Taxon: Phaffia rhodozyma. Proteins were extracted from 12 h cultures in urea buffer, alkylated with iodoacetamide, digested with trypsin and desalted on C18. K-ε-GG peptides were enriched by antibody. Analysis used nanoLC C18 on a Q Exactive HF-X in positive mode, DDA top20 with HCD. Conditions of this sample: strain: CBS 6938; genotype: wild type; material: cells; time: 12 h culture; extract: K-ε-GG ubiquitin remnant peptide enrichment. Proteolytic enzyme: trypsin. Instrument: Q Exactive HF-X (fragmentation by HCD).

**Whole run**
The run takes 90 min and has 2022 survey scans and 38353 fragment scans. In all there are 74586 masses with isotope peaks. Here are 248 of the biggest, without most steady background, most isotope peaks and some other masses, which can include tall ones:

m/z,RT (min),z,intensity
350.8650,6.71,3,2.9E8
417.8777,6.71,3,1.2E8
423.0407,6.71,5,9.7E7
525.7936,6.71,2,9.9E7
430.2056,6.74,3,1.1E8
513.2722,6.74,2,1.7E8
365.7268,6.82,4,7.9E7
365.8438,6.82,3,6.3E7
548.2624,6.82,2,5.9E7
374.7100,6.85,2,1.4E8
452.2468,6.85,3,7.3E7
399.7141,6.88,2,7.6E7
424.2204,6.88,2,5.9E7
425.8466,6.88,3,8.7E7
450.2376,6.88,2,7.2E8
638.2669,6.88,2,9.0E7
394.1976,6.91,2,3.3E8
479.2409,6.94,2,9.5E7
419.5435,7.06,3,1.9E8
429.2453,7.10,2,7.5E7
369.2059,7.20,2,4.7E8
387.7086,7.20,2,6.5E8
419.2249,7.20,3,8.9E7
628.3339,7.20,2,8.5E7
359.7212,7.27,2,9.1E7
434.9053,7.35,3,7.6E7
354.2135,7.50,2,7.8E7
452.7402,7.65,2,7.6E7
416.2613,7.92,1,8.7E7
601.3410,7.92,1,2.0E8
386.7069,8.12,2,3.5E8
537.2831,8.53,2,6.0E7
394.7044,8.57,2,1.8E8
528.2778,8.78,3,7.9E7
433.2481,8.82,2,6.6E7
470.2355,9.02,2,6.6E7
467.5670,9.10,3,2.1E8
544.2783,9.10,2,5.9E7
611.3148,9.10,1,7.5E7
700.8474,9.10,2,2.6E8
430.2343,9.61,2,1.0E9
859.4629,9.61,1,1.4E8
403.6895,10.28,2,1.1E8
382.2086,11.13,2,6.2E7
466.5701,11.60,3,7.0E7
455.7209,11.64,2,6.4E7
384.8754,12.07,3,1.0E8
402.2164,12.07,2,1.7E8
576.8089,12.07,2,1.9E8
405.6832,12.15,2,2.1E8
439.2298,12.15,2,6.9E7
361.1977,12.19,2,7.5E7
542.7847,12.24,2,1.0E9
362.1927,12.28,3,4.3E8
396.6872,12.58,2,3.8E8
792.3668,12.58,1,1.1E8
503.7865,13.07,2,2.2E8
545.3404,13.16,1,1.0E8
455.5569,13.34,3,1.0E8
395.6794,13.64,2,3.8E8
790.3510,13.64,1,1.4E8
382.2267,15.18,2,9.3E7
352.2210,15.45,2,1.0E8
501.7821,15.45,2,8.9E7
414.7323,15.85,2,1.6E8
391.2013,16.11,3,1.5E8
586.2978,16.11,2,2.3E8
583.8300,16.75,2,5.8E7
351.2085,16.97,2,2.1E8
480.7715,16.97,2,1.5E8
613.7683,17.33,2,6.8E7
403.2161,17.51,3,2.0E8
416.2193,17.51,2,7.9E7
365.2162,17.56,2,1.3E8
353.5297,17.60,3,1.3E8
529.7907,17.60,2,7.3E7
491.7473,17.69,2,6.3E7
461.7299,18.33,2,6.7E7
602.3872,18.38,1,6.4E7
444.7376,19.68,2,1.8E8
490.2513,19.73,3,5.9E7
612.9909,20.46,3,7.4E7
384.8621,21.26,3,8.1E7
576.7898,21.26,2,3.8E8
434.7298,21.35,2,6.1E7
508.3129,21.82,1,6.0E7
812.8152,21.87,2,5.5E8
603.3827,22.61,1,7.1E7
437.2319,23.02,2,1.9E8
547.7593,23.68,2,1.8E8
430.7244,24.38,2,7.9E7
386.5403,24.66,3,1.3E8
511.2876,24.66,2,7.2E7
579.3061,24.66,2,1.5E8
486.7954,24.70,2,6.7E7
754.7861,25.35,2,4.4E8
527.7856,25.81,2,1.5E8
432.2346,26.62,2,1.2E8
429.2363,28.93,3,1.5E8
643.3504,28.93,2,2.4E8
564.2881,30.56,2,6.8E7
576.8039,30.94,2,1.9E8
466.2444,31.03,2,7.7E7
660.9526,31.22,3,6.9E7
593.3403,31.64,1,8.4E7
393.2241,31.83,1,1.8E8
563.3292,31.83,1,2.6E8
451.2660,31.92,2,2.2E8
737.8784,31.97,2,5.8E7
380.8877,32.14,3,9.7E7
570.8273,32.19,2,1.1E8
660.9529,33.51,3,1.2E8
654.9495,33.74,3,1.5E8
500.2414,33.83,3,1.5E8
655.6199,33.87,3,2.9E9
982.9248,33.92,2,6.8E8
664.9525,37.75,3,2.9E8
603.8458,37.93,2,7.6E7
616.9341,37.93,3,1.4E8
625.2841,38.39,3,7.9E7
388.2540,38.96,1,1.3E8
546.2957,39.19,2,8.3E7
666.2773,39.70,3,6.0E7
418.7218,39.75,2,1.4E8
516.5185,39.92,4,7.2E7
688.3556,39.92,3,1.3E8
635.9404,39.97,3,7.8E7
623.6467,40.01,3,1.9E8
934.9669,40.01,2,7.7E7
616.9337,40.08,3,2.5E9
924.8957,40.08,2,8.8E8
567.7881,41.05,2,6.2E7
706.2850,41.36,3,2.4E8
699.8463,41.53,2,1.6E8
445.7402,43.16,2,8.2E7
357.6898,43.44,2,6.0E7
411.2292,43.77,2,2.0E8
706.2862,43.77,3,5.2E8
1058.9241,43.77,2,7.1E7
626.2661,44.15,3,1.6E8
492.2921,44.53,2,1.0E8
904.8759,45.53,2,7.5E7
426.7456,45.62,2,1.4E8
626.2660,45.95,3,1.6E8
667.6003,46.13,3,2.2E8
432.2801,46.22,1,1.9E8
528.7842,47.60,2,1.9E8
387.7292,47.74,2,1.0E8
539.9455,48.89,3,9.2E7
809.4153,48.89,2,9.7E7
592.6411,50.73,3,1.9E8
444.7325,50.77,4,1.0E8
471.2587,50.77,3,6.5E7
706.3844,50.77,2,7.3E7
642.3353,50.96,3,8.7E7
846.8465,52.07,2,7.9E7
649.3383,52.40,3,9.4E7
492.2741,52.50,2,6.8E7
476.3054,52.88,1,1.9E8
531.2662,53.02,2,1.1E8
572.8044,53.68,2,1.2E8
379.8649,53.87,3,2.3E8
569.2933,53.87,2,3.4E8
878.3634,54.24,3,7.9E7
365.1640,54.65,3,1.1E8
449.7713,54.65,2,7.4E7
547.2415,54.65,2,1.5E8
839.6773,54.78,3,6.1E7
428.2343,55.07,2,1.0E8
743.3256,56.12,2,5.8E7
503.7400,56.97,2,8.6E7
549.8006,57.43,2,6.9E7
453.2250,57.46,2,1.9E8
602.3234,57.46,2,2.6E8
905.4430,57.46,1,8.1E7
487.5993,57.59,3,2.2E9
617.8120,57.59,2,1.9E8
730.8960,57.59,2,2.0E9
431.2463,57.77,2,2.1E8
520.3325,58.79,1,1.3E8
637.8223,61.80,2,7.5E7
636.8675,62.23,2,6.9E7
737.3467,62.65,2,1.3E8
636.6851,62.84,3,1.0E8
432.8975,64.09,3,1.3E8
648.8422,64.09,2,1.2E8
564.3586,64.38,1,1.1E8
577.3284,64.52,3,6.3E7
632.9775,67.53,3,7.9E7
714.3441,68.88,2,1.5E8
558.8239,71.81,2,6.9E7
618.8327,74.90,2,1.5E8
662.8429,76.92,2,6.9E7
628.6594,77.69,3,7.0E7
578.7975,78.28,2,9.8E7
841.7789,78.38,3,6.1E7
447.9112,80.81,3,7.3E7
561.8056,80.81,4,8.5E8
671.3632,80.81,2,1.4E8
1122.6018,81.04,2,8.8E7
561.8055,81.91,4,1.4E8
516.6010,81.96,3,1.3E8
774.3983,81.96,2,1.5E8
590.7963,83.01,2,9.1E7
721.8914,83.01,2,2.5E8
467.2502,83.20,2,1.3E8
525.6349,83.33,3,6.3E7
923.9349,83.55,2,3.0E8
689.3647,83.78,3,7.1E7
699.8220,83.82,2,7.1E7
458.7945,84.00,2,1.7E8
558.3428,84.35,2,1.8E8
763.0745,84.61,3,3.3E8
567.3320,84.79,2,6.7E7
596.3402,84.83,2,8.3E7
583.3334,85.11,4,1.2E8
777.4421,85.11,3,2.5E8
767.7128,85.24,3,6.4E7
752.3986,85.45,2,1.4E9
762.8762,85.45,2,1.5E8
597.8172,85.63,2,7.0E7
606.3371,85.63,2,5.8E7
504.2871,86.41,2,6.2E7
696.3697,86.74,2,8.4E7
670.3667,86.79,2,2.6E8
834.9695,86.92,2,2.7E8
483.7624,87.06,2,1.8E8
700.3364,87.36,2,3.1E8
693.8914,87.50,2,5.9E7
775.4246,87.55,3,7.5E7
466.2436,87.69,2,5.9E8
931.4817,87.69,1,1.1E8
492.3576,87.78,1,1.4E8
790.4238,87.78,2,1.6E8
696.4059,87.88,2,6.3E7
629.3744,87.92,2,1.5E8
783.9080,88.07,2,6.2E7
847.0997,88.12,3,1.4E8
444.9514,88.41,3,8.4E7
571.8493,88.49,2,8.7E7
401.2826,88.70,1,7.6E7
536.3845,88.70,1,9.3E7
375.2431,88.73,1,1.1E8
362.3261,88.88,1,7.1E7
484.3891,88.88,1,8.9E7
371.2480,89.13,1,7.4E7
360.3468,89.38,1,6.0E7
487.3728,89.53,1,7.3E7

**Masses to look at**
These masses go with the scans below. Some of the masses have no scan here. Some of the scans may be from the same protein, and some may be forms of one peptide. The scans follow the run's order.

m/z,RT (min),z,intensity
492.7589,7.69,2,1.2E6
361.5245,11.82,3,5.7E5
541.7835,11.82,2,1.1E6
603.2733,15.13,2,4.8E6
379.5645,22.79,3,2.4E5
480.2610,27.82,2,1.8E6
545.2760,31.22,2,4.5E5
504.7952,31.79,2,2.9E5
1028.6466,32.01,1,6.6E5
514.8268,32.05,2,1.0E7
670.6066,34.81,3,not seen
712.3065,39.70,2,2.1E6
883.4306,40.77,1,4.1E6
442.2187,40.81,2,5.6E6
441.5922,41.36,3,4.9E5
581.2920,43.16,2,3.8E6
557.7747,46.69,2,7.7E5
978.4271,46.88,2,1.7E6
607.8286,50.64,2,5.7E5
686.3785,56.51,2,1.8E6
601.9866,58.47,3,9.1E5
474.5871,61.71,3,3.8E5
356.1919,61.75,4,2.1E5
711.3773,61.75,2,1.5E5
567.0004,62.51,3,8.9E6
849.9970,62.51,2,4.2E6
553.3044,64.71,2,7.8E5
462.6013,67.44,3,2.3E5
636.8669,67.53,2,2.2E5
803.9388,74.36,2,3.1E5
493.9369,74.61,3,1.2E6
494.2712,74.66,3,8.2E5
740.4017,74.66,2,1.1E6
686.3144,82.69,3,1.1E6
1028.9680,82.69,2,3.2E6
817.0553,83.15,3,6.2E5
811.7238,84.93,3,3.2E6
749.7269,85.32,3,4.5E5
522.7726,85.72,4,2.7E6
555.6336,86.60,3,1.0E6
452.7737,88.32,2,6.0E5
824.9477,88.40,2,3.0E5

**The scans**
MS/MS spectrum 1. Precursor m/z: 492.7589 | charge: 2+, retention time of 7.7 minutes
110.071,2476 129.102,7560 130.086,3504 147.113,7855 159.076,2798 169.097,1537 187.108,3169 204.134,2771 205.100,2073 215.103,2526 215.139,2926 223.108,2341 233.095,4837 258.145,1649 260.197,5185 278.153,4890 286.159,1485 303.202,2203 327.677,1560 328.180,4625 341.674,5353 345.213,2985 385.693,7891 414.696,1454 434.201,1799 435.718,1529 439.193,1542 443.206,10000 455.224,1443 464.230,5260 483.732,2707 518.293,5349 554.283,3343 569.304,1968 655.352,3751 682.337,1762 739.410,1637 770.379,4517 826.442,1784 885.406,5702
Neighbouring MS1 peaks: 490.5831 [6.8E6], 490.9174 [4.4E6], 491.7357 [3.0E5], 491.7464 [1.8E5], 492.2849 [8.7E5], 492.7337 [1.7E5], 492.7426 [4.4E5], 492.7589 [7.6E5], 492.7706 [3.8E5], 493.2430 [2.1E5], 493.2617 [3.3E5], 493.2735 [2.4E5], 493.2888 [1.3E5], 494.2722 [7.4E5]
Interpretation: TGSGLSHPTK (prob. 0.99)
Protein: Sister chromatid cohesion complex Cohesin, subunit PDS5 (A0A0F7SSF6, Phaffia rhodozyma)
Marked peaks:
imm(H)	110.07
y1-H2O	129.10
y1-NH3	130.09
y1	147.11
b2	159.08
y3	345.21
y5	569.30
y7	739.41
y8	826.44

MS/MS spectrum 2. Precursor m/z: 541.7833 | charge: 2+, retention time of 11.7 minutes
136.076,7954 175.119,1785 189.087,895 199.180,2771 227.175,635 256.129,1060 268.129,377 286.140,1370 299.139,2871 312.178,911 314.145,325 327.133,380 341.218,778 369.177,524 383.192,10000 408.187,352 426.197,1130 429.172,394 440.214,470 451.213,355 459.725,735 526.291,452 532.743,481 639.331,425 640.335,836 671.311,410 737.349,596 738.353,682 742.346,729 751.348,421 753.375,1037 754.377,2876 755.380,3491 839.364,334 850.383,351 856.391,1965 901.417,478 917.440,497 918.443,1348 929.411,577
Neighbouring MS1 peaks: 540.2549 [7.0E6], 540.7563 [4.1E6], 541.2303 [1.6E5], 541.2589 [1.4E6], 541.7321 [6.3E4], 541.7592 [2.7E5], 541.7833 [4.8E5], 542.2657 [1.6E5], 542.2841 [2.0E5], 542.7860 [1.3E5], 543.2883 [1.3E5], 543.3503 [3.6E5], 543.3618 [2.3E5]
Interpretation: LINAK[GG]DHAS (prob. 0.95)
Protein: 40S ribosomal protein S21 (A0A0F7SQ05, Phaffia rhodozyma)
Marked peaks:
a2	199.18
b2	227.18
y3	314.15
b3	341.22
y4	429.17
y5	671.31
y6	742.35
y7-NH3	839.36
y7	856.39

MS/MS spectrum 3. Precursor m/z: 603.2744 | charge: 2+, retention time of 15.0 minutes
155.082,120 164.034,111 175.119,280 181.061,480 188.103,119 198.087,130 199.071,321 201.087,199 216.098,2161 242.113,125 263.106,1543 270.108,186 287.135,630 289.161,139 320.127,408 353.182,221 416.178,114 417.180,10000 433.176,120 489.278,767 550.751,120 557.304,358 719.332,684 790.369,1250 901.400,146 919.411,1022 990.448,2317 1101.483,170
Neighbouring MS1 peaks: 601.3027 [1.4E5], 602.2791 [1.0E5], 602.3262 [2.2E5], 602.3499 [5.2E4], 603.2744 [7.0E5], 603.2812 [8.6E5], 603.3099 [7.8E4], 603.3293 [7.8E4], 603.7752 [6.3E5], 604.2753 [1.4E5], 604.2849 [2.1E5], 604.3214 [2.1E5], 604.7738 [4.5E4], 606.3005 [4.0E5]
Interpretation: SQAEADDSINR (prob. 0.99)
Protein: 40S ribosomal protein S21 (A0A0F7SQ05, Phaffia rhodozyma)
Marked peaks:
y1	175.12
a2	188.10
b2-H2O	198.09
b2-NH3	199.07
int AE	201.09
b2	216.10
b3-NH3	270.11
b3	287.14
y2	289.16
b4	416.18
y4	489.28
y10-H2O 2+	550.75
y6	719.33
y7	790.37
y8-H2O	901.40
y8	919.41
y9	990.45
y10-NH3	1101.48

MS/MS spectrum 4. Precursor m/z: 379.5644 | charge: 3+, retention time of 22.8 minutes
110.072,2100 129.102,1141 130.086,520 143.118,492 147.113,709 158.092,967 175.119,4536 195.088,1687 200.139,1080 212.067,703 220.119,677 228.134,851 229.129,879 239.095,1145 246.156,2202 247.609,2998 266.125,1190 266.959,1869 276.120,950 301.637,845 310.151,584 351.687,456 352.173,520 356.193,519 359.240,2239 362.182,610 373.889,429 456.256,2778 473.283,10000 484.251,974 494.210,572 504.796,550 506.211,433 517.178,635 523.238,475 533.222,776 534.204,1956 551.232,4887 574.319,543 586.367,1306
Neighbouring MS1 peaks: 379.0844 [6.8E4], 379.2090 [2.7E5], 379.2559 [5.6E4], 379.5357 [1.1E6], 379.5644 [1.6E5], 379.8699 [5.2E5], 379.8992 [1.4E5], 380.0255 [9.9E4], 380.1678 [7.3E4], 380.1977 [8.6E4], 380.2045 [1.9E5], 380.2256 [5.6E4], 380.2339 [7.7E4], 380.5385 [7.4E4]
Interpretation: KLALHGQELK (prob. 0.90)
Protein: Rna-binding protein nrd1 (A0A0F7SMR7, Phaffia rhodozyma)
Marked peaks:
imm(H)	110.07
y1-H2O	129.10
y1-NH3	130.09
y1	147.11
y6 2+	356.19
parent-NH3 3+	373.89
y9 2+	504.80
y5	574.32

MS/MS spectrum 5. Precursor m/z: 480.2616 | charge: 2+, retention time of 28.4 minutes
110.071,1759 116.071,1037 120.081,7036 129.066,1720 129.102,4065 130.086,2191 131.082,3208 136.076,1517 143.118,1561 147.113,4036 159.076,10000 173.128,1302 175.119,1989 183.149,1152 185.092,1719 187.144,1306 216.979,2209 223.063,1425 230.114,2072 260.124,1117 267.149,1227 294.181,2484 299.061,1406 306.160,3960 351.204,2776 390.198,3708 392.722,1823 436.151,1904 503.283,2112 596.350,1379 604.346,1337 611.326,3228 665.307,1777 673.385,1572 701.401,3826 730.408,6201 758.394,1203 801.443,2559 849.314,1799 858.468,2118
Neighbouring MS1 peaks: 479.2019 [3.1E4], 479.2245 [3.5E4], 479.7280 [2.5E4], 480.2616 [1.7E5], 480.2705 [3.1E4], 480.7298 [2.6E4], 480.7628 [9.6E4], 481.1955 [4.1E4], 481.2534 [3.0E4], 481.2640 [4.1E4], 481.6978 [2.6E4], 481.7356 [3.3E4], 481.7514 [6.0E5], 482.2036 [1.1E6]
Interpretation: TGAGGLINEK (prob. 0.99)
Protein: BNA7 (A0A0F7SPG1, Phaffia rhodozyma)
Marked peaks:
y1-H2O	129.10
y1-NH3	130.09
a2	131.08
y1	147.11
b2	159.08
b3	230.11
y3	390.20
y4	503.28
y6	673.39
y7	730.41
y8	801.44
y9	858.47

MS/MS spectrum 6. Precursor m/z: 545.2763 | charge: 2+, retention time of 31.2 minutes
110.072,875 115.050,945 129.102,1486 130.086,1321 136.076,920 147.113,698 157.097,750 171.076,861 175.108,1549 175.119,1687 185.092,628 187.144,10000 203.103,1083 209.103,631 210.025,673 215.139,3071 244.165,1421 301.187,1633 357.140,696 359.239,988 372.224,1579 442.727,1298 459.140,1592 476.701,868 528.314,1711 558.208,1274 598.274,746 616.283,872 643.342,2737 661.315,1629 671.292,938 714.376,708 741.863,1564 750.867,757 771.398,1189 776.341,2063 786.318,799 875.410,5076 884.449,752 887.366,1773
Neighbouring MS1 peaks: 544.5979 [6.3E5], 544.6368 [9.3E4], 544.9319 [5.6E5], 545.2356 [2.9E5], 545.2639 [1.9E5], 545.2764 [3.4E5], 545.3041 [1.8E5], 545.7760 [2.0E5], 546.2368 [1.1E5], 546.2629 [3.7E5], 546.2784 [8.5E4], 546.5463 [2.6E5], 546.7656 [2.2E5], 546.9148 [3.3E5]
Interpretation: TIVDVDNEGK (prob. 0.99)
Protein: 40S ribosomal protein S21 (A0A0F7SQ05, Phaffia rhodozyma)
Marked peaks:
y1-H2O	129.10
y1-NH3	130.09
y1	147.11
a2	187.14
b2	215.14
y6	661.32
y7	776.34
y8	875.41

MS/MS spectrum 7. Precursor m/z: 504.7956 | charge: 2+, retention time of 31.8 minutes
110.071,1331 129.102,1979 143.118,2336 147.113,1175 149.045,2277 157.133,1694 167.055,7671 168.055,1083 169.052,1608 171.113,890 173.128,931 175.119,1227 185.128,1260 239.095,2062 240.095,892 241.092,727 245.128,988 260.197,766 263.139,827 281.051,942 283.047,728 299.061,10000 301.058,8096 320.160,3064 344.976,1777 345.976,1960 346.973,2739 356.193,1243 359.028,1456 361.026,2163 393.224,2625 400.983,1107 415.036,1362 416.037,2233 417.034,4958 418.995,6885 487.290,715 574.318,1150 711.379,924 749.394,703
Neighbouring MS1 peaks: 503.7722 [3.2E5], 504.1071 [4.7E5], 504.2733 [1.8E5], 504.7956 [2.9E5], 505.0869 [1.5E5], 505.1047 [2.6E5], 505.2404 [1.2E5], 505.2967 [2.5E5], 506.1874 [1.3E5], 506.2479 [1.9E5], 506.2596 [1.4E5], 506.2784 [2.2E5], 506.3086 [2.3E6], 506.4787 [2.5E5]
Against scan 4, this peptide measures about 128.09 Da lighter. The peaks in common include scan 4's y1, y5 and y6 2+.
Interpretation: LALHGQELK (prob. 0.90)
Protein: Rna-binding protein nrd1 (A0A0F7SMR7, Phaffia rhodozyma)
Marked peaks:
imm(H)	110.07
y1-H2O	129.10
y1	147.11
a2	157.13
b2	185.13
y2	260.20
y6 2+	356.19
y5	574.32
y6	711.38
b7	749.39

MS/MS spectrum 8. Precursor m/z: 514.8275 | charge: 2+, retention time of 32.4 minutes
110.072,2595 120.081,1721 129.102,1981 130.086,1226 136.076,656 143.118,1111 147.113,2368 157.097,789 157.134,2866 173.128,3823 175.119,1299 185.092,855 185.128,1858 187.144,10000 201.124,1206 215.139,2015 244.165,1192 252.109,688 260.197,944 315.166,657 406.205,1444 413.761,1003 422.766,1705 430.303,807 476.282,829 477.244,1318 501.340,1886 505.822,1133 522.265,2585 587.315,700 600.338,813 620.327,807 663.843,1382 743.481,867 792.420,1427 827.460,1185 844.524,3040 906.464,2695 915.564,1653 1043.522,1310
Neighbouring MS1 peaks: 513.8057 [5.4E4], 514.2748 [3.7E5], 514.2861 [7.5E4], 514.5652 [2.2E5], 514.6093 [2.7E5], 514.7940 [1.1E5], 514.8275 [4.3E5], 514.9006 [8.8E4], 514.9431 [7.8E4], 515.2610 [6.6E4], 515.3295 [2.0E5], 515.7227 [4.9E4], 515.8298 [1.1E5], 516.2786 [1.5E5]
Interpretation: LATK[GG]AGLLK (prob. 0.99)
Protein: 40S ribosomal protein S21 (A0A0F7SQ05, Phaffia rhodozyma)
Marked peaks:
y1-H2O	129.10
y1-NH3	130.09
y1	147.11
a2	157.13
b2	185.13
y2	260.20
y7-H2O 2+	413.76
y7 2+	422.77
y4	430.30
y5	501.34
parent-H2O 2+	505.82
y6	743.48
y7	844.52
y8	915.56
Probably co-isolated: TLSPVHNSTQSLTR/3 at m/z 514.27, with y1 175.12, b2 215.14, y4 476.28, y7 792.42, y8 906.46, y9 1043.52

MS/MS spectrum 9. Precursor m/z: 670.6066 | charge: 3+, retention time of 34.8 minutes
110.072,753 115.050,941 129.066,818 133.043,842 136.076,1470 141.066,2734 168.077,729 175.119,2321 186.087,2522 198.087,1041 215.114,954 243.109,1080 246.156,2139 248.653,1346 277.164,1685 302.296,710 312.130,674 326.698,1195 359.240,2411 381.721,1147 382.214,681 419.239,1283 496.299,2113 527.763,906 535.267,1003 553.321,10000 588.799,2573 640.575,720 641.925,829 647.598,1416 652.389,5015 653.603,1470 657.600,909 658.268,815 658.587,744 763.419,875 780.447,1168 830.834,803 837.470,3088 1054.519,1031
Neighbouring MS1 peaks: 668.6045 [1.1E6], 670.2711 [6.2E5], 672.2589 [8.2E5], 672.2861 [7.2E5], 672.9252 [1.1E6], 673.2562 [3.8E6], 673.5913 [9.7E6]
Interpretation: no confident match

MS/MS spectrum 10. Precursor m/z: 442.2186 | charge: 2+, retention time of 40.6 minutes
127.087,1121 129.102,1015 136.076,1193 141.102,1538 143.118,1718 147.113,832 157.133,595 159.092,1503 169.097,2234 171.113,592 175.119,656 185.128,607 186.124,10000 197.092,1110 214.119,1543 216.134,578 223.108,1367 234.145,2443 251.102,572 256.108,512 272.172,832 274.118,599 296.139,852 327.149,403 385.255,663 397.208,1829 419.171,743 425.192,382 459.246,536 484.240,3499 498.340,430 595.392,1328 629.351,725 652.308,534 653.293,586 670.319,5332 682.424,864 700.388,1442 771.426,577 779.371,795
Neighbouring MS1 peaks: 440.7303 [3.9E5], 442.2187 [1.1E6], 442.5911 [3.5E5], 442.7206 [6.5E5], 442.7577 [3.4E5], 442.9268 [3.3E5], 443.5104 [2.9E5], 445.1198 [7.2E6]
Interpretation: NVWSYSK (prob. 0.99)
Protein: 40S ribosomal protein S21 (A0A0F7SQ05, Phaffia rhodozyma)
Marked peaks:
y1-H2O	129.10
imm(Y)	136.08
y1	147.11
imm(W)	159.09
a2	186.12
b2-NH3	197.09
b2	214.12
y2-H2O	216.13
int SY-CO	223.11
y2	234.15
int SY	251.10
int WS-H2O	256.11
int WS	274.12
y5-NH3 2+	327.15
y3	397.21
y4	484.24
y5-H2O	652.31
y5-NH3	653.29
y5	670.32

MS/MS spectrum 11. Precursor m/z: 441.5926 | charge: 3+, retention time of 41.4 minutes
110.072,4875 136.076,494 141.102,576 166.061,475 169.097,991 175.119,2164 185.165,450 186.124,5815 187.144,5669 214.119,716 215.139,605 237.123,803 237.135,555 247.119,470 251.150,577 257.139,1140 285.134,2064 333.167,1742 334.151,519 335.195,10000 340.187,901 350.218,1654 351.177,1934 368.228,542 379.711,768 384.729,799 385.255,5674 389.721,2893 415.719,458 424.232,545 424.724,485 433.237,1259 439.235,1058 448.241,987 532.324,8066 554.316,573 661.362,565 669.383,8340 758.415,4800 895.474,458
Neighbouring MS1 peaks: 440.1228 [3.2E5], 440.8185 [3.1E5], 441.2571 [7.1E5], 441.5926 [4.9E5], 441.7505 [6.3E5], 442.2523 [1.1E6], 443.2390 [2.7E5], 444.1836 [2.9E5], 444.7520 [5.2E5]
Interpretation: TIVIHPGSQTLR at M+1 (prob. 0.85); alternatively other (prob. 0.15)
Protein: Actin-related protein (A0A0F7SQT8, Phaffia rhodozyma)
Marked peaks:
imm(H)	110.07
y1	175.12
y3-H2O 2+	186.12
a2	187.14
b2	215.14
int VIH	350.22
y7 2+	379.71
y8-H2O 2+	439.24
y8 2+	448.24
y10 2+	554.32
y6	661.36
y7	758.42
y8	895.47

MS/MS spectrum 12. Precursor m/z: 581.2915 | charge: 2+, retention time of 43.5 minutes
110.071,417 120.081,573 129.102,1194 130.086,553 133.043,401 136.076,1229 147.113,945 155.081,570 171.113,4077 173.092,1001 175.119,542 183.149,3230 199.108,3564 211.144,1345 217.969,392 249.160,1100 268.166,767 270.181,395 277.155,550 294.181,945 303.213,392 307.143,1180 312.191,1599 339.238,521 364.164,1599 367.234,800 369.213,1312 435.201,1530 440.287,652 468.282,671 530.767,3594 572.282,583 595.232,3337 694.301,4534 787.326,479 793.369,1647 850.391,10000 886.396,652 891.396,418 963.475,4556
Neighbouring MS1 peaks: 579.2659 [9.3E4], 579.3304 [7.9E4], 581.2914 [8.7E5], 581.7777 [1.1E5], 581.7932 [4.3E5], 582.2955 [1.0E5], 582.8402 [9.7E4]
Interpretation: TPLGVVC[Carbamidomethyl]AGC[Carbamidomethyl]K (prob. 0.99)
Protein: Predicted carbohydrate kinase, contains PfkB domain (A0A0F7SMQ0, Phaffia rhodozyma)
Marked peaks:
y1-H2O	129.10
y1-NH3	130.09
imm(C(cam))	133.04
y1	147.11
a2	171.11
int PL-CO	183.15
b2	199.11
int PL	211.14
int PLG	268.17
int LGV	270.18
b3-H2O	294.18
y2	307.14
b3	312.19
y3	364.16
int PLGV	367.23
b4	369.21
y4	435.20
a5	440.29
b5	468.28
y10 2+	530.77
parent-H2O 2+	572.28
y5	595.23
y6	694.30
y7	793.37
y8	850.39
y9	963.48

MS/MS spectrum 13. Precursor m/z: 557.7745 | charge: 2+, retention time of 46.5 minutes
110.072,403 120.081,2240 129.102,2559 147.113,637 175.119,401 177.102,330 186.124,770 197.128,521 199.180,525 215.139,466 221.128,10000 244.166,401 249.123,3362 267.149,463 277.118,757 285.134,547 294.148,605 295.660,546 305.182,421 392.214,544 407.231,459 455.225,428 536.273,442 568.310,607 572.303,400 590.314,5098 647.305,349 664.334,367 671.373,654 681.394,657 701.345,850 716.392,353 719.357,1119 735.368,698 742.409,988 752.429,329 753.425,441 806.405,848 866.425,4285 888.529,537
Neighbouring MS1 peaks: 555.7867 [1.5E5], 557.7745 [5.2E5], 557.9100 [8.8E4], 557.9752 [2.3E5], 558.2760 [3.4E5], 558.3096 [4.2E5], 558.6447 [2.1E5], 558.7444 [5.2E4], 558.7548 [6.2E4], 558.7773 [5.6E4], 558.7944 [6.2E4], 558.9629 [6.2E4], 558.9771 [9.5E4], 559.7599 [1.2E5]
Interpretation: TFFEPTSSAK (prob. 0.99)
Protein: Predicted carbohydrate kinase, contains PfkB domain (A0A0F7SMQ0, Phaffia rhodozyma)
Marked peaks:
imm(F)	120.08
y1-H2O	129.10
y1	147.11
a2	221.13
b2	249.12
int FE	277.12
y6 2+	295.66
y3	305.18
y4	392.21
y6-H2O	572.30
y6	590.31
y7-H2O	701.35
y7	719.36
y8	866.43

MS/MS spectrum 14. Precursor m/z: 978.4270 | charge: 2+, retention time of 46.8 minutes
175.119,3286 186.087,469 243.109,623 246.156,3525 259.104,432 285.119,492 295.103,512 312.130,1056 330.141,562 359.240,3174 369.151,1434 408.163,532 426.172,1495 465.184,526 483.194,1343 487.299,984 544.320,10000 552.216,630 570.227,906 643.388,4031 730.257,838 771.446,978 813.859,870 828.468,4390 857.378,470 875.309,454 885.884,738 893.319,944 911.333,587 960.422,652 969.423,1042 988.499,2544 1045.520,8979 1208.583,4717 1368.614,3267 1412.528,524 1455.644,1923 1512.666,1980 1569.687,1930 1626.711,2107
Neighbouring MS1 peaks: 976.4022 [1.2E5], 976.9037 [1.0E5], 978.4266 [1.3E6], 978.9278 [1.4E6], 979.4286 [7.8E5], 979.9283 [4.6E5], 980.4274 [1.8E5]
Interpretation: GGAGSGGGSC[Carbamidomethyl]YGC[Carbamidomethyl]GQVGQLAR (prob. 0.75); alternatively other (prob. 0.25)
Marked peaks:
y1	175.12
b3	186.09
b4	243.11
y2	246.16
int GSGG	259.10
b5-H2O	312.13
b5	330.14
y3	359.24
b6-H2O	369.15
b7-H2O	426.17
b8-H2O	483.19
y4	487.30
y5	544.32
b9-H2O	570.23
y6	643.39
b10-H2O	730.26
y7	771.45
y16 2+	813.86
y8	828.47
y17 2+	857.38
y18 2+	885.88
b11-H2O	893.32
b11	911.33
parent-H2O 2+	969.42
y9	988.50
y10	1045.52
y11	1208.58
y12	1368.61
b16	1412.53
y13	1455.64
y14	1512.67
y15	1569.69
y16	1626.71

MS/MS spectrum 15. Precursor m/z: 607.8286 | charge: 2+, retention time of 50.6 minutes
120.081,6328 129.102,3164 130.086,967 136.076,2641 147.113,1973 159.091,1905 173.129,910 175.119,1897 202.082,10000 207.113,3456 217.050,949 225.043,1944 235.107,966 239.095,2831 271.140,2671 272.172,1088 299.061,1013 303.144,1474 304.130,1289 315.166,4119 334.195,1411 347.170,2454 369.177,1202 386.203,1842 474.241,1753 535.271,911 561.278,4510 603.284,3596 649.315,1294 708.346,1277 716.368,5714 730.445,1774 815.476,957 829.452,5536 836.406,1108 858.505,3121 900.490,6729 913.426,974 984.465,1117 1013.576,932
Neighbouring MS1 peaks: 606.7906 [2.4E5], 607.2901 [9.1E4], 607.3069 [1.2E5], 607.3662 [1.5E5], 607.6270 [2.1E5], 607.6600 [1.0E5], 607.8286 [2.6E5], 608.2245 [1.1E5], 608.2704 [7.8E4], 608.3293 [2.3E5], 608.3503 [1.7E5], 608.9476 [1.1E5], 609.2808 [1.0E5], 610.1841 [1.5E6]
Interpretation: SNIALIENNAR (prob. 0.99)
Protein: Predicted carbohydrate kinase, contains PfkB domain (A0A0F7SMQ0, Phaffia rhodozyma)
Marked peaks:
y1	175.12
b2	202.08
b3	315.17
b4-NH3	369.18
b4	386.20
y4	474.24
y5	603.28
y6	716.37
y7	829.45
y8	900.49
y9	1013.58

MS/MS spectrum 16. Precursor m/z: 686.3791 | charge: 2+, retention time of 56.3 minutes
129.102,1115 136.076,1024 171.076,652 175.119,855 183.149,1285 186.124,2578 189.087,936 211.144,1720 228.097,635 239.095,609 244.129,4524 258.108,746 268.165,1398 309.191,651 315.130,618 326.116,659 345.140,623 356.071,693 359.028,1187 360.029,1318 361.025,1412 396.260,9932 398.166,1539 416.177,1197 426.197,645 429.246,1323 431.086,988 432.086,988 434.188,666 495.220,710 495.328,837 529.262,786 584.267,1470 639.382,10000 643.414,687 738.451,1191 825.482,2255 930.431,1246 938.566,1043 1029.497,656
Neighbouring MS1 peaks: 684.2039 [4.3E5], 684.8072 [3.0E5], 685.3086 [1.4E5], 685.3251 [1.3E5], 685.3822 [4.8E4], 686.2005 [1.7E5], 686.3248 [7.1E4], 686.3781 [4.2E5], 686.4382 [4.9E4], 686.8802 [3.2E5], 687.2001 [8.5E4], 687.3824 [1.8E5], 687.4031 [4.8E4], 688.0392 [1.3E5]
Interpretation: TSSSALSVPLGKPQ (prob. 0.99)
Protein: Uncharacterized protein (A0A0F7SMW4, Phaffia rhodozyma)
Marked peaks:
b2-H2O	171.08
int PL-CO	183.15
int GK	186.12
b2	189.09
int PL	211.14
y2	244.13
b3-H2O	258.11
int PLG	268.17
b4-H2O	345.14
int PLGK	396.26
b5-H2O	416.18
y4	429.25
b5	434.19
b6-H2O	529.26
y6	639.38
y7	738.45
y8	825.48
y9	938.57

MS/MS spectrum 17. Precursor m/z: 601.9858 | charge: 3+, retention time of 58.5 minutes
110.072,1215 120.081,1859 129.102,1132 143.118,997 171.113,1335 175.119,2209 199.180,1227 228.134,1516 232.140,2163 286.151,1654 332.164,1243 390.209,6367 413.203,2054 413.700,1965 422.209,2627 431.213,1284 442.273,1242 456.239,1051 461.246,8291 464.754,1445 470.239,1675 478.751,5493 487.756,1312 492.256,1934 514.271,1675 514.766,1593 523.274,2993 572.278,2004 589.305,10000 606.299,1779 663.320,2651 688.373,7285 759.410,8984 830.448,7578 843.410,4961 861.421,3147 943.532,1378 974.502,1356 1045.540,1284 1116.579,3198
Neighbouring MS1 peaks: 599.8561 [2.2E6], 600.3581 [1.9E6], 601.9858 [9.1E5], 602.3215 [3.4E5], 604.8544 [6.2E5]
Interpretation: HSGPLNGPTLAAVQAGASR (prob. 0.99)
Protein: Rna-binding protein nrd1 (A0A0F7SMR7, Phaffia rhodozyma)
Marked peaks:
imm(H)	110.07
int AV-CO	143.12
int AV	171.11
y1	175.12
int LN	228.13
y6-H2O 2+	286.15
b7 2+	332.16
y4	390.21
b9-H2O 2+	422.21
b9 2+	431.21
y5	461.25
b10-H2O 2+	478.75
b10 2+	487.76
b5	492.26
b11-H2O 2+	514.27
b11-NH3 2+	514.77
b11 2+	523.27
y6-NH3	572.28
y6	589.31
b6	606.30
b7	663.32
y7	688.37
y8	759.41
y9	830.45
b9-H2O	843.41
b9	861.42
y10	943.53
b10	974.50
b11	1045.54
b12	1116.58

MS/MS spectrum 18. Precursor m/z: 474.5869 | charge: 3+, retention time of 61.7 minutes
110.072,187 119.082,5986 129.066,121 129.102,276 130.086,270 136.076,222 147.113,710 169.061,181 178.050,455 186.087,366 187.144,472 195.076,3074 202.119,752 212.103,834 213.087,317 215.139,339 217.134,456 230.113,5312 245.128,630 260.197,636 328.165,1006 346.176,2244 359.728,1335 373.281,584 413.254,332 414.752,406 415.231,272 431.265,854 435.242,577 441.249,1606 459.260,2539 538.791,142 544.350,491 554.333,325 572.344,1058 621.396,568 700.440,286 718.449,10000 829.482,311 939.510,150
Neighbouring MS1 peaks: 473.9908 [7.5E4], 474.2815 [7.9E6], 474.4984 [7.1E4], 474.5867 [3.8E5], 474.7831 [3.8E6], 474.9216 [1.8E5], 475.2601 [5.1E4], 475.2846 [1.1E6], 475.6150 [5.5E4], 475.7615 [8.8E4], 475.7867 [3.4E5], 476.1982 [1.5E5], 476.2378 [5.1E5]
Interpretation: TLMHGIGIHTWR (prob. 0.90)
Protein: CCZ1/INTU/HSP4 first Longin domain-containing protein (A0A0F7SN83, Phaffia rhodozyma)
Marked peaks:
imm(H)	110.07
a2	187.14
b2	215.14
b3-H2O	328.17
b3	346.18
y9 2+	538.79
y8	939.51

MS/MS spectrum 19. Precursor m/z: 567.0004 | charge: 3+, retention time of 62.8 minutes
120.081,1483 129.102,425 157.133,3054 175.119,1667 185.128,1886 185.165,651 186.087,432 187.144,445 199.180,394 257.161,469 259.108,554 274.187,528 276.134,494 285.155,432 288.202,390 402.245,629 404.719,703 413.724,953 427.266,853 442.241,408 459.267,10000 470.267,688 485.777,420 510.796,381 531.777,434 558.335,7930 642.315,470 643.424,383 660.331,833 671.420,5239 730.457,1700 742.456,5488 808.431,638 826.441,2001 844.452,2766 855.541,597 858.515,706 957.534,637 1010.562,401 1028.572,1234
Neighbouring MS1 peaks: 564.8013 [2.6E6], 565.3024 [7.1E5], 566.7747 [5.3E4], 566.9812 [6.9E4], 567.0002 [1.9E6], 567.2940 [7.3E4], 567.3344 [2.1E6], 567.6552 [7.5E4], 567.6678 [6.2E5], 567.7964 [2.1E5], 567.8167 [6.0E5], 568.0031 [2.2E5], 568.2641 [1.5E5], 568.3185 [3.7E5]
Interpretation: AIK[GG]TGGTTIALVGQVR (prob. 0.99)
Protein: 40S ribosomal protein S21 (A0A0F7SQ05, Phaffia rhodozyma)
Marked peaks:
a2	157.13
y1	175.12
b2	185.13
int GQ	186.09
y2-NH3	257.16
y2	274.19
int VGQ	285.16
y3	402.25
b8-H2O 2+	413.72
b3	427.27
y4-NH3	442.24
y4	459.27
b9-H2O 2+	470.27
y5	558.34
y6	671.42
y7	742.46
b8-H2O	826.44
b8	844.45
y8	855.54
b9	957.53
b10-H2O	1010.56
b10	1028.57

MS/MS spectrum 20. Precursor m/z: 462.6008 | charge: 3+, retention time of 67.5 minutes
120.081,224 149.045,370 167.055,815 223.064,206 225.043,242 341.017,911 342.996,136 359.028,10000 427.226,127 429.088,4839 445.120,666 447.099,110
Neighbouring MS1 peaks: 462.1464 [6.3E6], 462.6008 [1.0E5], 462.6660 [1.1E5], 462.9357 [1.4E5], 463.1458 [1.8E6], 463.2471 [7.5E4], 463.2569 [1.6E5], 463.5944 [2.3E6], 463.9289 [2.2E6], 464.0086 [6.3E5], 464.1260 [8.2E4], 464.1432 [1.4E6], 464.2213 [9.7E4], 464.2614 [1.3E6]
Interpretation: FGPIDQVK[GG]IVR (prob. 0.60); alternatively other (prob. 0.40)
Protein: Rna-binding protein nrd1 (A0A0F7SMR7, Phaffia rhodozyma), if the peptide is right
Marked peaks:
imm(F)	120.08

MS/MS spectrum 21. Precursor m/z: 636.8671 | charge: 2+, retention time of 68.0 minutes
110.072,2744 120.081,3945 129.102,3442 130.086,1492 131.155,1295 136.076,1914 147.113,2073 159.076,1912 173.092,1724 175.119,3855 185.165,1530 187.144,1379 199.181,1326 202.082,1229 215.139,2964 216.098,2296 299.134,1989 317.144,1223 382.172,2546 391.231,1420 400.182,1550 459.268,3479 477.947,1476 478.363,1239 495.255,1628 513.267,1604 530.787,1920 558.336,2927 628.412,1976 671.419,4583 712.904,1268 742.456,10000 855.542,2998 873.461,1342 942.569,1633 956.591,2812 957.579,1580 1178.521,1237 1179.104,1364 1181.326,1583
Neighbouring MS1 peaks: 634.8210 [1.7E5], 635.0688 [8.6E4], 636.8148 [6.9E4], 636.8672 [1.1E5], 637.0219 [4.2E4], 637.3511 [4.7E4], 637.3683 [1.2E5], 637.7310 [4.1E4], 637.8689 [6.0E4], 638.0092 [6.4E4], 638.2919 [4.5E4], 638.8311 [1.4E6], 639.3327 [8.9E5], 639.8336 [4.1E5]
Against scan 19, this peptide measures about 426.26 Da lighter. Recurring here: that scan's y1, y4, y5, y6, y7 and y8.
Interpretation: TGGTTIALVGQVR (prob. 0.99)
Protein: 40S ribosomal protein S21 (A0A0F7SQ05, Phaffia rhodozyma)
Marked peaks:
b2	159.08
y1	175.12
int TI-CO	187.14
int TI	215.14
b3	216.10
b4-H2O	299.13
b4	317.14
b5-H2O	400.18
y4	459.27
b6-H2O	513.27
y5	558.34
y6	671.42
y7	742.46
y8	855.54
y9	956.59

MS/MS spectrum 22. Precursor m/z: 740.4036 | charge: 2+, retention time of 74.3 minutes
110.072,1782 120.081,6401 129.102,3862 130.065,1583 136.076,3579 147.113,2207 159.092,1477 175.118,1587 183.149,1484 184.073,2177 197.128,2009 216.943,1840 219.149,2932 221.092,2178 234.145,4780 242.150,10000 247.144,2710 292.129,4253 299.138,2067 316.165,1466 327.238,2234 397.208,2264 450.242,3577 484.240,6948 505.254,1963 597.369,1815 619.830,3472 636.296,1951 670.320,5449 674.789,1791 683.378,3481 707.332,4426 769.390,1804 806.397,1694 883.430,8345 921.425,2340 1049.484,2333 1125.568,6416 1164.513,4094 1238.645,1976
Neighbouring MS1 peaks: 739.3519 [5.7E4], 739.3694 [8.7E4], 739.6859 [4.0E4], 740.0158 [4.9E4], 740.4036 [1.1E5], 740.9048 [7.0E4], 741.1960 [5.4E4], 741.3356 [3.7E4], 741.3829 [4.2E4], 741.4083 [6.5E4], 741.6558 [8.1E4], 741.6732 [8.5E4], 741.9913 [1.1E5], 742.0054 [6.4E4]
Compared with scan 10, this peptide measures about 596.37 Da heavier. The peaks in common include scan 10's y1, y2, y3, y4 and y5.
Interpretation: AGLLK[GG]NVWSYSK (prob. 0.99)
Protein: 40S ribosomal protein S21 (A0A0F7SQ05, Phaffia rhodozyma)
Marked peaks:
y1-H2O	129.10
imm(Y)	136.08
y1	147.11
imm(W)	159.09
y2	234.15
b3	242.15
y3	397.21
y4	484.24
b5	597.37
y9 2+	619.83
y5	670.32
y6	769.39
y7	883.43
y8	1125.57
y9	1238.65

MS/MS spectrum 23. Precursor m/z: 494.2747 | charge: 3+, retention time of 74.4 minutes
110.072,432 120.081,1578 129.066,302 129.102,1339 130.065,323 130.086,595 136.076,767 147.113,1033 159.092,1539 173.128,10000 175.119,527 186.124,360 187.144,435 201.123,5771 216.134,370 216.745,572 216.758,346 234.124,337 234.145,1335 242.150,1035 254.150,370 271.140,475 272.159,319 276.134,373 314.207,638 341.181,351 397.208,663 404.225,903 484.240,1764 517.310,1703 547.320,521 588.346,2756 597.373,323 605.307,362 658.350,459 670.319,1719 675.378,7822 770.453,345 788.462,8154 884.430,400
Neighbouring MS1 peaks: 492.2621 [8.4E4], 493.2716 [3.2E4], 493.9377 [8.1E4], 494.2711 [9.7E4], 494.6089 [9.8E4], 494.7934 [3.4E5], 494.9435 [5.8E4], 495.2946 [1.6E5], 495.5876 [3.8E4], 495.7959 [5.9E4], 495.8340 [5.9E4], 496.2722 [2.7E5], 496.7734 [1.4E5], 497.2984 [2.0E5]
Interpretation: AGLLK[GG]NVWSYSK at M+1 (prob. 0.90)
Protein: 40S ribosomal protein S21 (A0A0F7SQ05, Phaffia rhodozyma)
Marked peaks:
b2	129.07
y1-H2O	129.10
y1-NH3	130.09
imm(Y)	136.08
y1	147.11
imm(W)	159.09
y2-H2O	216.13
y2	234.15
b3	242.15
y3	397.21
y4	484.24
b5	597.37
b11-H2O 2+	658.35
y5	670.32

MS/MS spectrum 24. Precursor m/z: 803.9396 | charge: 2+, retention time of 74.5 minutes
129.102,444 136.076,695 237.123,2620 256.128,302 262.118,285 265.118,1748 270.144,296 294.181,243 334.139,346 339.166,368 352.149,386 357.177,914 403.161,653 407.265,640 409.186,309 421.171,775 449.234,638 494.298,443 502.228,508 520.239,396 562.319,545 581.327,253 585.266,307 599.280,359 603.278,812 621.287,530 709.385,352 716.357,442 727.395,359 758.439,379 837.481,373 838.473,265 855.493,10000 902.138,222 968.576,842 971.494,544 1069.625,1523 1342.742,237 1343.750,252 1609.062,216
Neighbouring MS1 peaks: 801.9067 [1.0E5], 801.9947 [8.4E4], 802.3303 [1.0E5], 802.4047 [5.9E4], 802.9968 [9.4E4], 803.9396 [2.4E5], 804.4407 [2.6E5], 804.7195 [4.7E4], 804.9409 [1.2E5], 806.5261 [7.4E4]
Interpretation: TYSSVTIPPVISSQK (prob. 0.99)
Protein: Predicted carbohydrate kinase, contains PfkB domain (A0A0F7SMQ0, Phaffia rhodozyma)
Marked peaks:
y1-H2O	129.10
imm(Y)	136.08
a2	237.12
b2	265.12
int PPV	294.18
b3-H2O	334.14
b3	352.15
int IPPV	407.27
b4-H2O	421.17
y4	449.23
int PPVIS	494.30
b5-H2O	520.24
y5	562.32
int PPVISS	581.33
b6-H2O	621.29
y7	758.44
y8-H2O	837.48
y8-NH3	838.47
y8	855.49
y9	968.58
y10	1069.63

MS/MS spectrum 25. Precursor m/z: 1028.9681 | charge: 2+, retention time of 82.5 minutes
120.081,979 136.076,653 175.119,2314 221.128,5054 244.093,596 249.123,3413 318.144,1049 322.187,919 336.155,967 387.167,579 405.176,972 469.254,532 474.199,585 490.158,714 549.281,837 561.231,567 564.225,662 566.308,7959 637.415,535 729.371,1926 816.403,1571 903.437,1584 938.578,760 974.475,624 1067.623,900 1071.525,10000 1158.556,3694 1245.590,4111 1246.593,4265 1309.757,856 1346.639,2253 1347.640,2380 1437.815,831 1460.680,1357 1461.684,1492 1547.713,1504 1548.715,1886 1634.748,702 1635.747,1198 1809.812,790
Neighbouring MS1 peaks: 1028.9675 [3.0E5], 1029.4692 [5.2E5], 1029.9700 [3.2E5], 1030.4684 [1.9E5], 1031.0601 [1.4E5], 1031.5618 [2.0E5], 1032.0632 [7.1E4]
Interpretation: TFSSSSNTSSPASSYPFFR (prob. 0.99)
Protein: Uncharacterized protein (A0A0F7SMW4, Phaffia rhodozyma)
Marked peaks:
imm(F)	120.08
imm(Y)	136.08
y1	175.12
a2	221.13
b2	249.12
b3-H2O	318.14
y2	322.19
b3	336.16
b4-H2O	405.18
y3	469.25
y4-NH3	549.28
y4	566.31
y5	729.37
y6	816.40
y7	903.44
y8	974.48
y9	1071.53
y10	1158.56
y11	1245.59
y11 M+1	1246.59
y12	1346.64
y12 M+1	1347.64
y13	1460.68
y13 M+1	1461.68
y14	1547.71
y14 M+1	1548.72
y15	1634.75
y15 M+1	1635.75

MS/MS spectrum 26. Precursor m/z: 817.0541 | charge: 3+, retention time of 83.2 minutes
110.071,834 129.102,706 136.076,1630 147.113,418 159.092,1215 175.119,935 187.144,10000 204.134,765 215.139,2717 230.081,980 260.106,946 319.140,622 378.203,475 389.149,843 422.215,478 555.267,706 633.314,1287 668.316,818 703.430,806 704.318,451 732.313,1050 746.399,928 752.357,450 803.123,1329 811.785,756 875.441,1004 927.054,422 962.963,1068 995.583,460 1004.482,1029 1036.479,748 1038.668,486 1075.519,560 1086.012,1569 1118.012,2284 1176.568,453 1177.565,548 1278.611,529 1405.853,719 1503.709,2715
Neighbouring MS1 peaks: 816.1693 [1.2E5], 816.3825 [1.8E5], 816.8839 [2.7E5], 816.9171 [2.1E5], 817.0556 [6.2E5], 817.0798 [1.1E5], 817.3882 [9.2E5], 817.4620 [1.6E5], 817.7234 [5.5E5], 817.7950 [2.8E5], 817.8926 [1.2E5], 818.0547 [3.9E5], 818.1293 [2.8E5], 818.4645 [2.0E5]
Interpretation: TIYM[Oxidation]GNLHPETTAEELC[Carbamidomethyl]NAIR (prob. 0.99)
Protein: Rna-binding protein nrd1 (A0A0F7SMR7, Phaffia rhodozyma)
Marked peaks:
imm(H)	110.07
imm(Y)	136.08
y1	175.12
a2	187.14
b2	215.14
b3	378.20
int GNLH	422.22
y5	633.31
y6	746.40
y13 2+	752.36
y7	875.44
y17 2+	962.96
y8	1004.48
y18 2+	1036.48
y9	1075.52
y19-CH4SO 2+	1086.01
y19 2+	1118.01
y10	1176.57
y10 M+1	1177.57
y13	1503.71

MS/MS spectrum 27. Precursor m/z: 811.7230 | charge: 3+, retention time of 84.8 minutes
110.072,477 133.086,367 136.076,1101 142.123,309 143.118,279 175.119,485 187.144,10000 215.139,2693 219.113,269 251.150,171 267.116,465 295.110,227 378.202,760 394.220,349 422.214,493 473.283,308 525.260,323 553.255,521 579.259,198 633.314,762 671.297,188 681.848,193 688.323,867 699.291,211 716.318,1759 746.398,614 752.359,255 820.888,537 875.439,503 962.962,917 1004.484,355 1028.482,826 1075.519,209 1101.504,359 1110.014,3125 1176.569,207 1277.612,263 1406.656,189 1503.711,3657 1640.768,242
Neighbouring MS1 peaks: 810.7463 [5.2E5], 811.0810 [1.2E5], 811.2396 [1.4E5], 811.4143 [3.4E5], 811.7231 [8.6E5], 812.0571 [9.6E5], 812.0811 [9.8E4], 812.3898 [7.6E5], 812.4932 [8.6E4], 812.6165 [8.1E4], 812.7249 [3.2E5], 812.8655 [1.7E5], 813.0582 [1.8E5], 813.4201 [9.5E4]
Against scan 26, this peptide measures about 15.99 Da lighter. Shared peaks include that scan's y6, y7, y8, y9, y10, y13, y13 2+ and y17 2+. Shifted by that mass, divided by the ion's charge: that scan's y18 2+ to 1028.48, y19 2+ to 1110.01.
Interpretation: TIYMGNLHPETTAEELC[Carbamidomethyl]NAIR (prob. 0.99)
Protein: Rna-binding protein nrd1 (A0A0F7SMR7, Phaffia rhodozyma)
Marked peaks:
imm(H)	110.07
imm(Y)	136.08
y1	175.12
a2	187.14
b2	215.14
int LH	251.15
int YM-CO	267.12
int YM	295.11
b3	378.20
int GNLH	422.21
y4	473.28
y5	633.31
y6	746.40
y13 2+	752.36
y14 2+	820.89
y7	875.44
y17 2+	962.96
y8	1004.48
y18 2+	1028.48
y9	1075.52
y19-NH3 2+	1101.50
y19 2+	1110.01
y10	1176.57
y11	1277.61
y12	1406.66
y13	1503.71
y14	1640.77

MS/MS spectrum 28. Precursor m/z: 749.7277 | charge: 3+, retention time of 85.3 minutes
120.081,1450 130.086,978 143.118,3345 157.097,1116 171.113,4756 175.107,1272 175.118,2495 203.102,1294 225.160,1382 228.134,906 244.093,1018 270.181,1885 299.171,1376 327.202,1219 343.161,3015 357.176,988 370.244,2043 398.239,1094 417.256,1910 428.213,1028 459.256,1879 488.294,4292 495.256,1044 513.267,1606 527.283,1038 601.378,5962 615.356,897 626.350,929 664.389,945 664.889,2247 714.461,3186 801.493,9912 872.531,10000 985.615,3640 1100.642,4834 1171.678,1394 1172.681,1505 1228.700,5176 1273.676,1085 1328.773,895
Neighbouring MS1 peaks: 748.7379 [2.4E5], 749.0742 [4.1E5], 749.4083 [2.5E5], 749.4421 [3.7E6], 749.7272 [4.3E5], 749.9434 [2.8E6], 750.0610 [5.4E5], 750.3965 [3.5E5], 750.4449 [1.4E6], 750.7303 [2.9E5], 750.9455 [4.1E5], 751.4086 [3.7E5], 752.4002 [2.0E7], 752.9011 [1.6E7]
Interpretation: TTFSSLLSHPAYIEAGLPQSK (prob. 0.60); alternatively other (prob. 0.40)
Protein: tRNA-splicing endonuclease subunit Sen15 (A0A0F7SG19, Phaffia rhodozyma), if the peptide is right
Marked peaks:
imm(F)	120.08
y1-NH3	130.09
a2	175.11
b2	203.10
y4	459.26
y12	1273.68

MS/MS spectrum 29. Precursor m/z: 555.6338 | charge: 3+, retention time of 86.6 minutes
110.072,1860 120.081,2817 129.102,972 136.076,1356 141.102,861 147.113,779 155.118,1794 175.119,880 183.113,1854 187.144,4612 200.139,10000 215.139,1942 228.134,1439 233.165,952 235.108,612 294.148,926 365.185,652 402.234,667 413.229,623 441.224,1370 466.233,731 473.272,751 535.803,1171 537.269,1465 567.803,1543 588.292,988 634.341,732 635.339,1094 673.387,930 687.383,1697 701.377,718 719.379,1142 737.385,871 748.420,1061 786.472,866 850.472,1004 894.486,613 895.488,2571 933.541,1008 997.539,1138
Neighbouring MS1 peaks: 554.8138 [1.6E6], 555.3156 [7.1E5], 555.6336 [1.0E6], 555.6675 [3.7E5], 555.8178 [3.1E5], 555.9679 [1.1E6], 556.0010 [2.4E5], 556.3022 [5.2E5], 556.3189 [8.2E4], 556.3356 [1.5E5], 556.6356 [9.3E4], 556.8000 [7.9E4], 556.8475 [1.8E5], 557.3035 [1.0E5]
Interpretation: NIGFVHFLSIATAM[Oxidation]K (prob. 0.99)
Protein: Rna-binding protein nrd1 (A0A0F7SMR7, Phaffia rhodozyma)
Marked peaks:
imm(H)	110.07
imm(F)	120.08
y1-H2O	129.10
y1	147.11
a2	200.14
b2	228.13
y2	294.15
y3	365.19
y4-CH4SO	402.23
int GFVH	441.22
y4	466.23
y5-CH4SO	473.27
y10-CH4SO 2+	535.80
y5	537.27
y10 2+	567.80
y7-CH4SO	673.39
y13-CH4SO 2+	687.38
y13 2+	719.38
y7	737.39
y8-CH4SO	786.47
y8	850.47
y9-CH4SO	933.54
y9	997.54

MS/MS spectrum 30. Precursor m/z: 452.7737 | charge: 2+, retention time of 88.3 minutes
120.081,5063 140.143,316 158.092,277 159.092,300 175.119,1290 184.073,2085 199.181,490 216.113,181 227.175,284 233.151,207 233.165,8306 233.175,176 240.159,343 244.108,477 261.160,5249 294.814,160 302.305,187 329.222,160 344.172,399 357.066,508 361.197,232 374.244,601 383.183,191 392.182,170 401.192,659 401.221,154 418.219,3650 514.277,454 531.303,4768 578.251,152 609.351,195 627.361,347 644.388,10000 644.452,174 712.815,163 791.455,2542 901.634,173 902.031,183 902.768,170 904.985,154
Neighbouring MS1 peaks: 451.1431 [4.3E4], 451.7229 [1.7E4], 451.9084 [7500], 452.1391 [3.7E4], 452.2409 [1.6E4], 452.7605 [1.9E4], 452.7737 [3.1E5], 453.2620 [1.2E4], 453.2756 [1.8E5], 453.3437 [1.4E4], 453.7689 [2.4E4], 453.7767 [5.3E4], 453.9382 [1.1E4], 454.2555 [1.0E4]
Interpretation: LFLLGWR (prob. 0.99)
Protein: tRNA-splicing endonuclease subunit Sen15 (A0A0F7SG19, Phaffia rhodozyma)
Marked peaks:
imm(F)	120.08
y1-NH3	158.09
imm(W)	159.09
y1	175.12
int LL-CO	199.18
int GW-CO	216.11
int LL	227.18
a2	233.17
int GW	244.11
b2	261.16
y2-NH3	344.17
y2	361.20
b3	374.24
y3-NH3	401.19
y3	418.22
y4-NH3	514.28
y4	531.30
y5-NH3	627.36
y5	644.39
y6	791.46

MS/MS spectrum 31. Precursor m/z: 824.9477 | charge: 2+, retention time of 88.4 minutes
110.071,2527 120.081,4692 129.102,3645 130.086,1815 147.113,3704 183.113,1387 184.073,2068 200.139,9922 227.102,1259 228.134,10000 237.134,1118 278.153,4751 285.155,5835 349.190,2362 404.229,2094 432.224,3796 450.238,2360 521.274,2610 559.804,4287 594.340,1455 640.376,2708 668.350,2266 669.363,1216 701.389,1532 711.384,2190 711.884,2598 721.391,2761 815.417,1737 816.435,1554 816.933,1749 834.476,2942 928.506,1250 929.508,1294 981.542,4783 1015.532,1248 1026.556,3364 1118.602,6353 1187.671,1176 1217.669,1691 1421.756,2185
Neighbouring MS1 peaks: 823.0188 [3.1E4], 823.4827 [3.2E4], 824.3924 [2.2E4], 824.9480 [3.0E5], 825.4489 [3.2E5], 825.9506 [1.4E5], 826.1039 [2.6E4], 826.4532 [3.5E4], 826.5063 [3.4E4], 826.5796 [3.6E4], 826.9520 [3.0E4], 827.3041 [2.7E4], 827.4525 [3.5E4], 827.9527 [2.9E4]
Compared with scan 29, this peptide measures about 16.00 Da lighter. The peaks in common include scan 29's b2 and y1. Shifted by that mass: that scan's y2 to 278.15, y3 to 349.19, y4 to 450.24, y5 to 521.27, y7 to 721.39.
Interpretation: NIGFVHFLSIATAMK (prob. 0.99)
Protein: Rna-binding protein nrd1 (A0A0F7SMR7, Phaffia rhodozyma)
Marked peaks:
imm(H)	110.07
imm(F)	120.08
y1-H2O	129.10
y1-NH3	130.09
y1	147.11
a2	200.14
b2	228.13
int VH	237.13
y2	278.15
b3	285.16
y3	349.19
a4	404.23
b4	432.22
y4	450.24
y5	521.27
y10 2+	559.80
b6	668.35
y13 2+	711.38
y13 2+ M+1	711.88
y7	721.39
b7	815.42
parent-NH3 2+	816.44
parent-NH3 2+ M+1	816.93
y8	834.48
b8	928.51
b8 M+1	929.51
y9	981.54
b9	1015.53
y10	1118.60
y11	1217.67
y13	1421.76

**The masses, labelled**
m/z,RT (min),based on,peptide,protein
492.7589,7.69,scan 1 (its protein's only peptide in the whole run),TGSGLSHPTK,"Sister chromatid cohesion complex Cohesin, subunit PDS5 (A0A0F7SSF6) (rests on one peptide)"
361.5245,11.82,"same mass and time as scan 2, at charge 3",LINAK[GG]DHAS,40S ribosomal protein S21 (A0A0F7SQ05)
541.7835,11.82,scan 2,LINAK[GG]DHAS,40S ribosomal protein S21 (A0A0F7SQ05)
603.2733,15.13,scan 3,SQAEADDSINR,40S ribosomal protein S21 (A0A0F7SQ05)
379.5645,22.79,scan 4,KLALHGQELK,Rna-binding protein nrd1 (A0A0F7SMR7)
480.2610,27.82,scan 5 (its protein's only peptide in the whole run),TGAGGLINEK,BNA7 (A0A0F7SPG1) (rests on one peptide)
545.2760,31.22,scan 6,TIVDVDNEGK,40S ribosomal protein S21 (A0A0F7SQ05)
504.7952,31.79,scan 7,LALHGQELK,Rna-binding protein nrd1 (A0A0F7SMR7)
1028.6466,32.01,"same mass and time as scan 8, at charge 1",LATK[GG]AGLLK,40S ribosomal protein S21 (A0A0F7SQ05)
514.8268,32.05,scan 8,LATK[GG]AGLLK,40S ribosomal protein S21 (A0A0F7SQ05)
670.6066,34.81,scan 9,unknown,-
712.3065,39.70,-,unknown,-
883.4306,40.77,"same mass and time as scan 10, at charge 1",NVWSYSK,40S ribosomal protein S21 (A0A0F7SQ05)
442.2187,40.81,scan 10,NVWSYSK,40S ribosomal protein S21 (A0A0F7SQ05)
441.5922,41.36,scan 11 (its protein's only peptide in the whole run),TIVIHPGSQTLR at M+1,Actin-related protein (A0A0F7SQT8) (rests on one peptide)
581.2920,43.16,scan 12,TPLGVVC[Carbamidomethyl]AGC[Carbamidomethyl]K,"Predicted carbohydrate kinase, contains PfkB domain (A0A0F7SMQ0)"
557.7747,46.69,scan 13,TFFEPTSSAK,"Predicted carbohydrate kinase, contains PfkB domain (A0A0F7SMQ0)"
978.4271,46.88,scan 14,GGAGSGGGSC[Carbamidomethyl]YGC[Carbamidomethyl]GQVGQLAR (uncertain),-
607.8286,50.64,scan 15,SNIALIENNAR,"Predicted carbohydrate kinase, contains PfkB domain (A0A0F7SMQ0)"
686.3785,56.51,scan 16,TSSSALSVPLGKPQ,Uncharacterized protein (A0A0F7SMW4)
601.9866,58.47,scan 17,HSGPLNGPTLAAVQAGASR,Rna-binding protein nrd1 (A0A0F7SMR7)
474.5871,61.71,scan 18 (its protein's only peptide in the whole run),TLMHGIGIHTWR,CCZ1/INTU/HSP4 first Longin domain-containing protein (A0A0F7SN83) (rests on one peptide)
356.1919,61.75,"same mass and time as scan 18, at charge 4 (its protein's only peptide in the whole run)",TLMHGIGIHTWR,CCZ1/INTU/HSP4 first Longin domain-containing protein (A0A0F7SN83) (rests on one peptide)
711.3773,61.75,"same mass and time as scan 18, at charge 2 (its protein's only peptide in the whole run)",TLMHGIGIHTWR,CCZ1/INTU/HSP4 first Longin domain-containing protein (A0A0F7SN83) (rests on one peptide)
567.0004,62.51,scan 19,AIK[GG]TGGTTIALVGQVR,40S ribosomal protein S21 (A0A0F7SQ05)
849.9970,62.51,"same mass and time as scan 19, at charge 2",AIK[GG]TGGTTIALVGQVR,40S ribosomal protein S21 (A0A0F7SQ05)
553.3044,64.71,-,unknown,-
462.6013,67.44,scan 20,FGPIDQVK[GG]IVR (uncertain),"Rna-binding protein nrd1 (A0A0F7SMR7), if the peptide is right"
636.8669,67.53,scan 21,TGGTTIALVGQVR,40S ribosomal protein S21 (A0A0F7SQ05)
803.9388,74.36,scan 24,TYSSVTIPPVISSQK,"Predicted carbohydrate kinase, contains PfkB domain (A0A0F7SMQ0)"
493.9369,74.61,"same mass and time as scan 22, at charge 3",AGLLK[GG]NVWSYSK,40S ribosomal protein S21 (A0A0F7SQ05)
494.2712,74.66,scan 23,AGLLK[GG]NVWSYSK at M+1,40S ribosomal protein S21 (A0A0F7SQ05)
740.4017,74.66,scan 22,AGLLK[GG]NVWSYSK,40S ribosomal protein S21 (A0A0F7SQ05)
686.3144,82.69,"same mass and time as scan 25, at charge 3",TFSSSSNTSSPASSYPFFR,Uncharacterized protein (A0A0F7SMW4)
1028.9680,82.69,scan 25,TFSSSSNTSSPASSYPFFR,Uncharacterized protein (A0A0F7SMW4)
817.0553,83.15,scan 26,TIYM[Oxidation]GNLHPETTAEELC[Carbamidomethyl]NAIR,Rna-binding protein nrd1 (A0A0F7SMR7)
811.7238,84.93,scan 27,TIYMGNLHPETTAEELC[Carbamidomethyl]NAIR,Rna-binding protein nrd1 (A0A0F7SMR7)
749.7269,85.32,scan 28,TTFSSLLSHPAYIEAGLPQSK (uncertain),"tRNA-splicing endonuclease subunit Sen15 (A0A0F7SG19), if the peptide is right"
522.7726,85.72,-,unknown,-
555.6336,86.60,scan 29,NIGFVHFLSIATAM[Oxidation]K,Rna-binding protein nrd1 (A0A0F7SMR7)
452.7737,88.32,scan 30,LFLLGWR,tRNA-splicing endonuclease subunit Sen15 (A0A0F7SG19)
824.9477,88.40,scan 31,NIGFVHFLSIATAMK,Rna-binding protein nrd1 (A0A0F7SMR7)

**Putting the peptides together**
- Scans 2, 3, 6, 8, 10, 19, 21, 22 and 23: 8 peptides of 40S ribosomal protein S21 (A0A0F7SQ05, Phaffia rhodozyma). These scans cover residues 23-31 and 35-87 of its 87 residues.
- Scans 4, 7, 17, 26, 27, 29 and 31: 5 peptides of Rna-binding protein nrd1 (A0A0F7SMR7, Phaffia rhodozyma). These scans cover residues 129-138, 198-212, 308-328 and 380-398 of its 538 residues. Scan 20 may belong here too.
- Scans 12, 13, 15 and 24: 4 peptides of Predicted carbohydrate kinase, contains PfkB domain (A0A0F7SMQ0, Phaffia rhodozyma). These scans cover residues 176-186, 309-319, 341-355 and 533-542 of its 758 residues.
- Scans 16 and 25: 2 peptides of Uncharacterized protein (A0A0F7SMW4, Phaffia rhodozyma). These scans cover residues 246-264 and 266-279 of its 279 residues.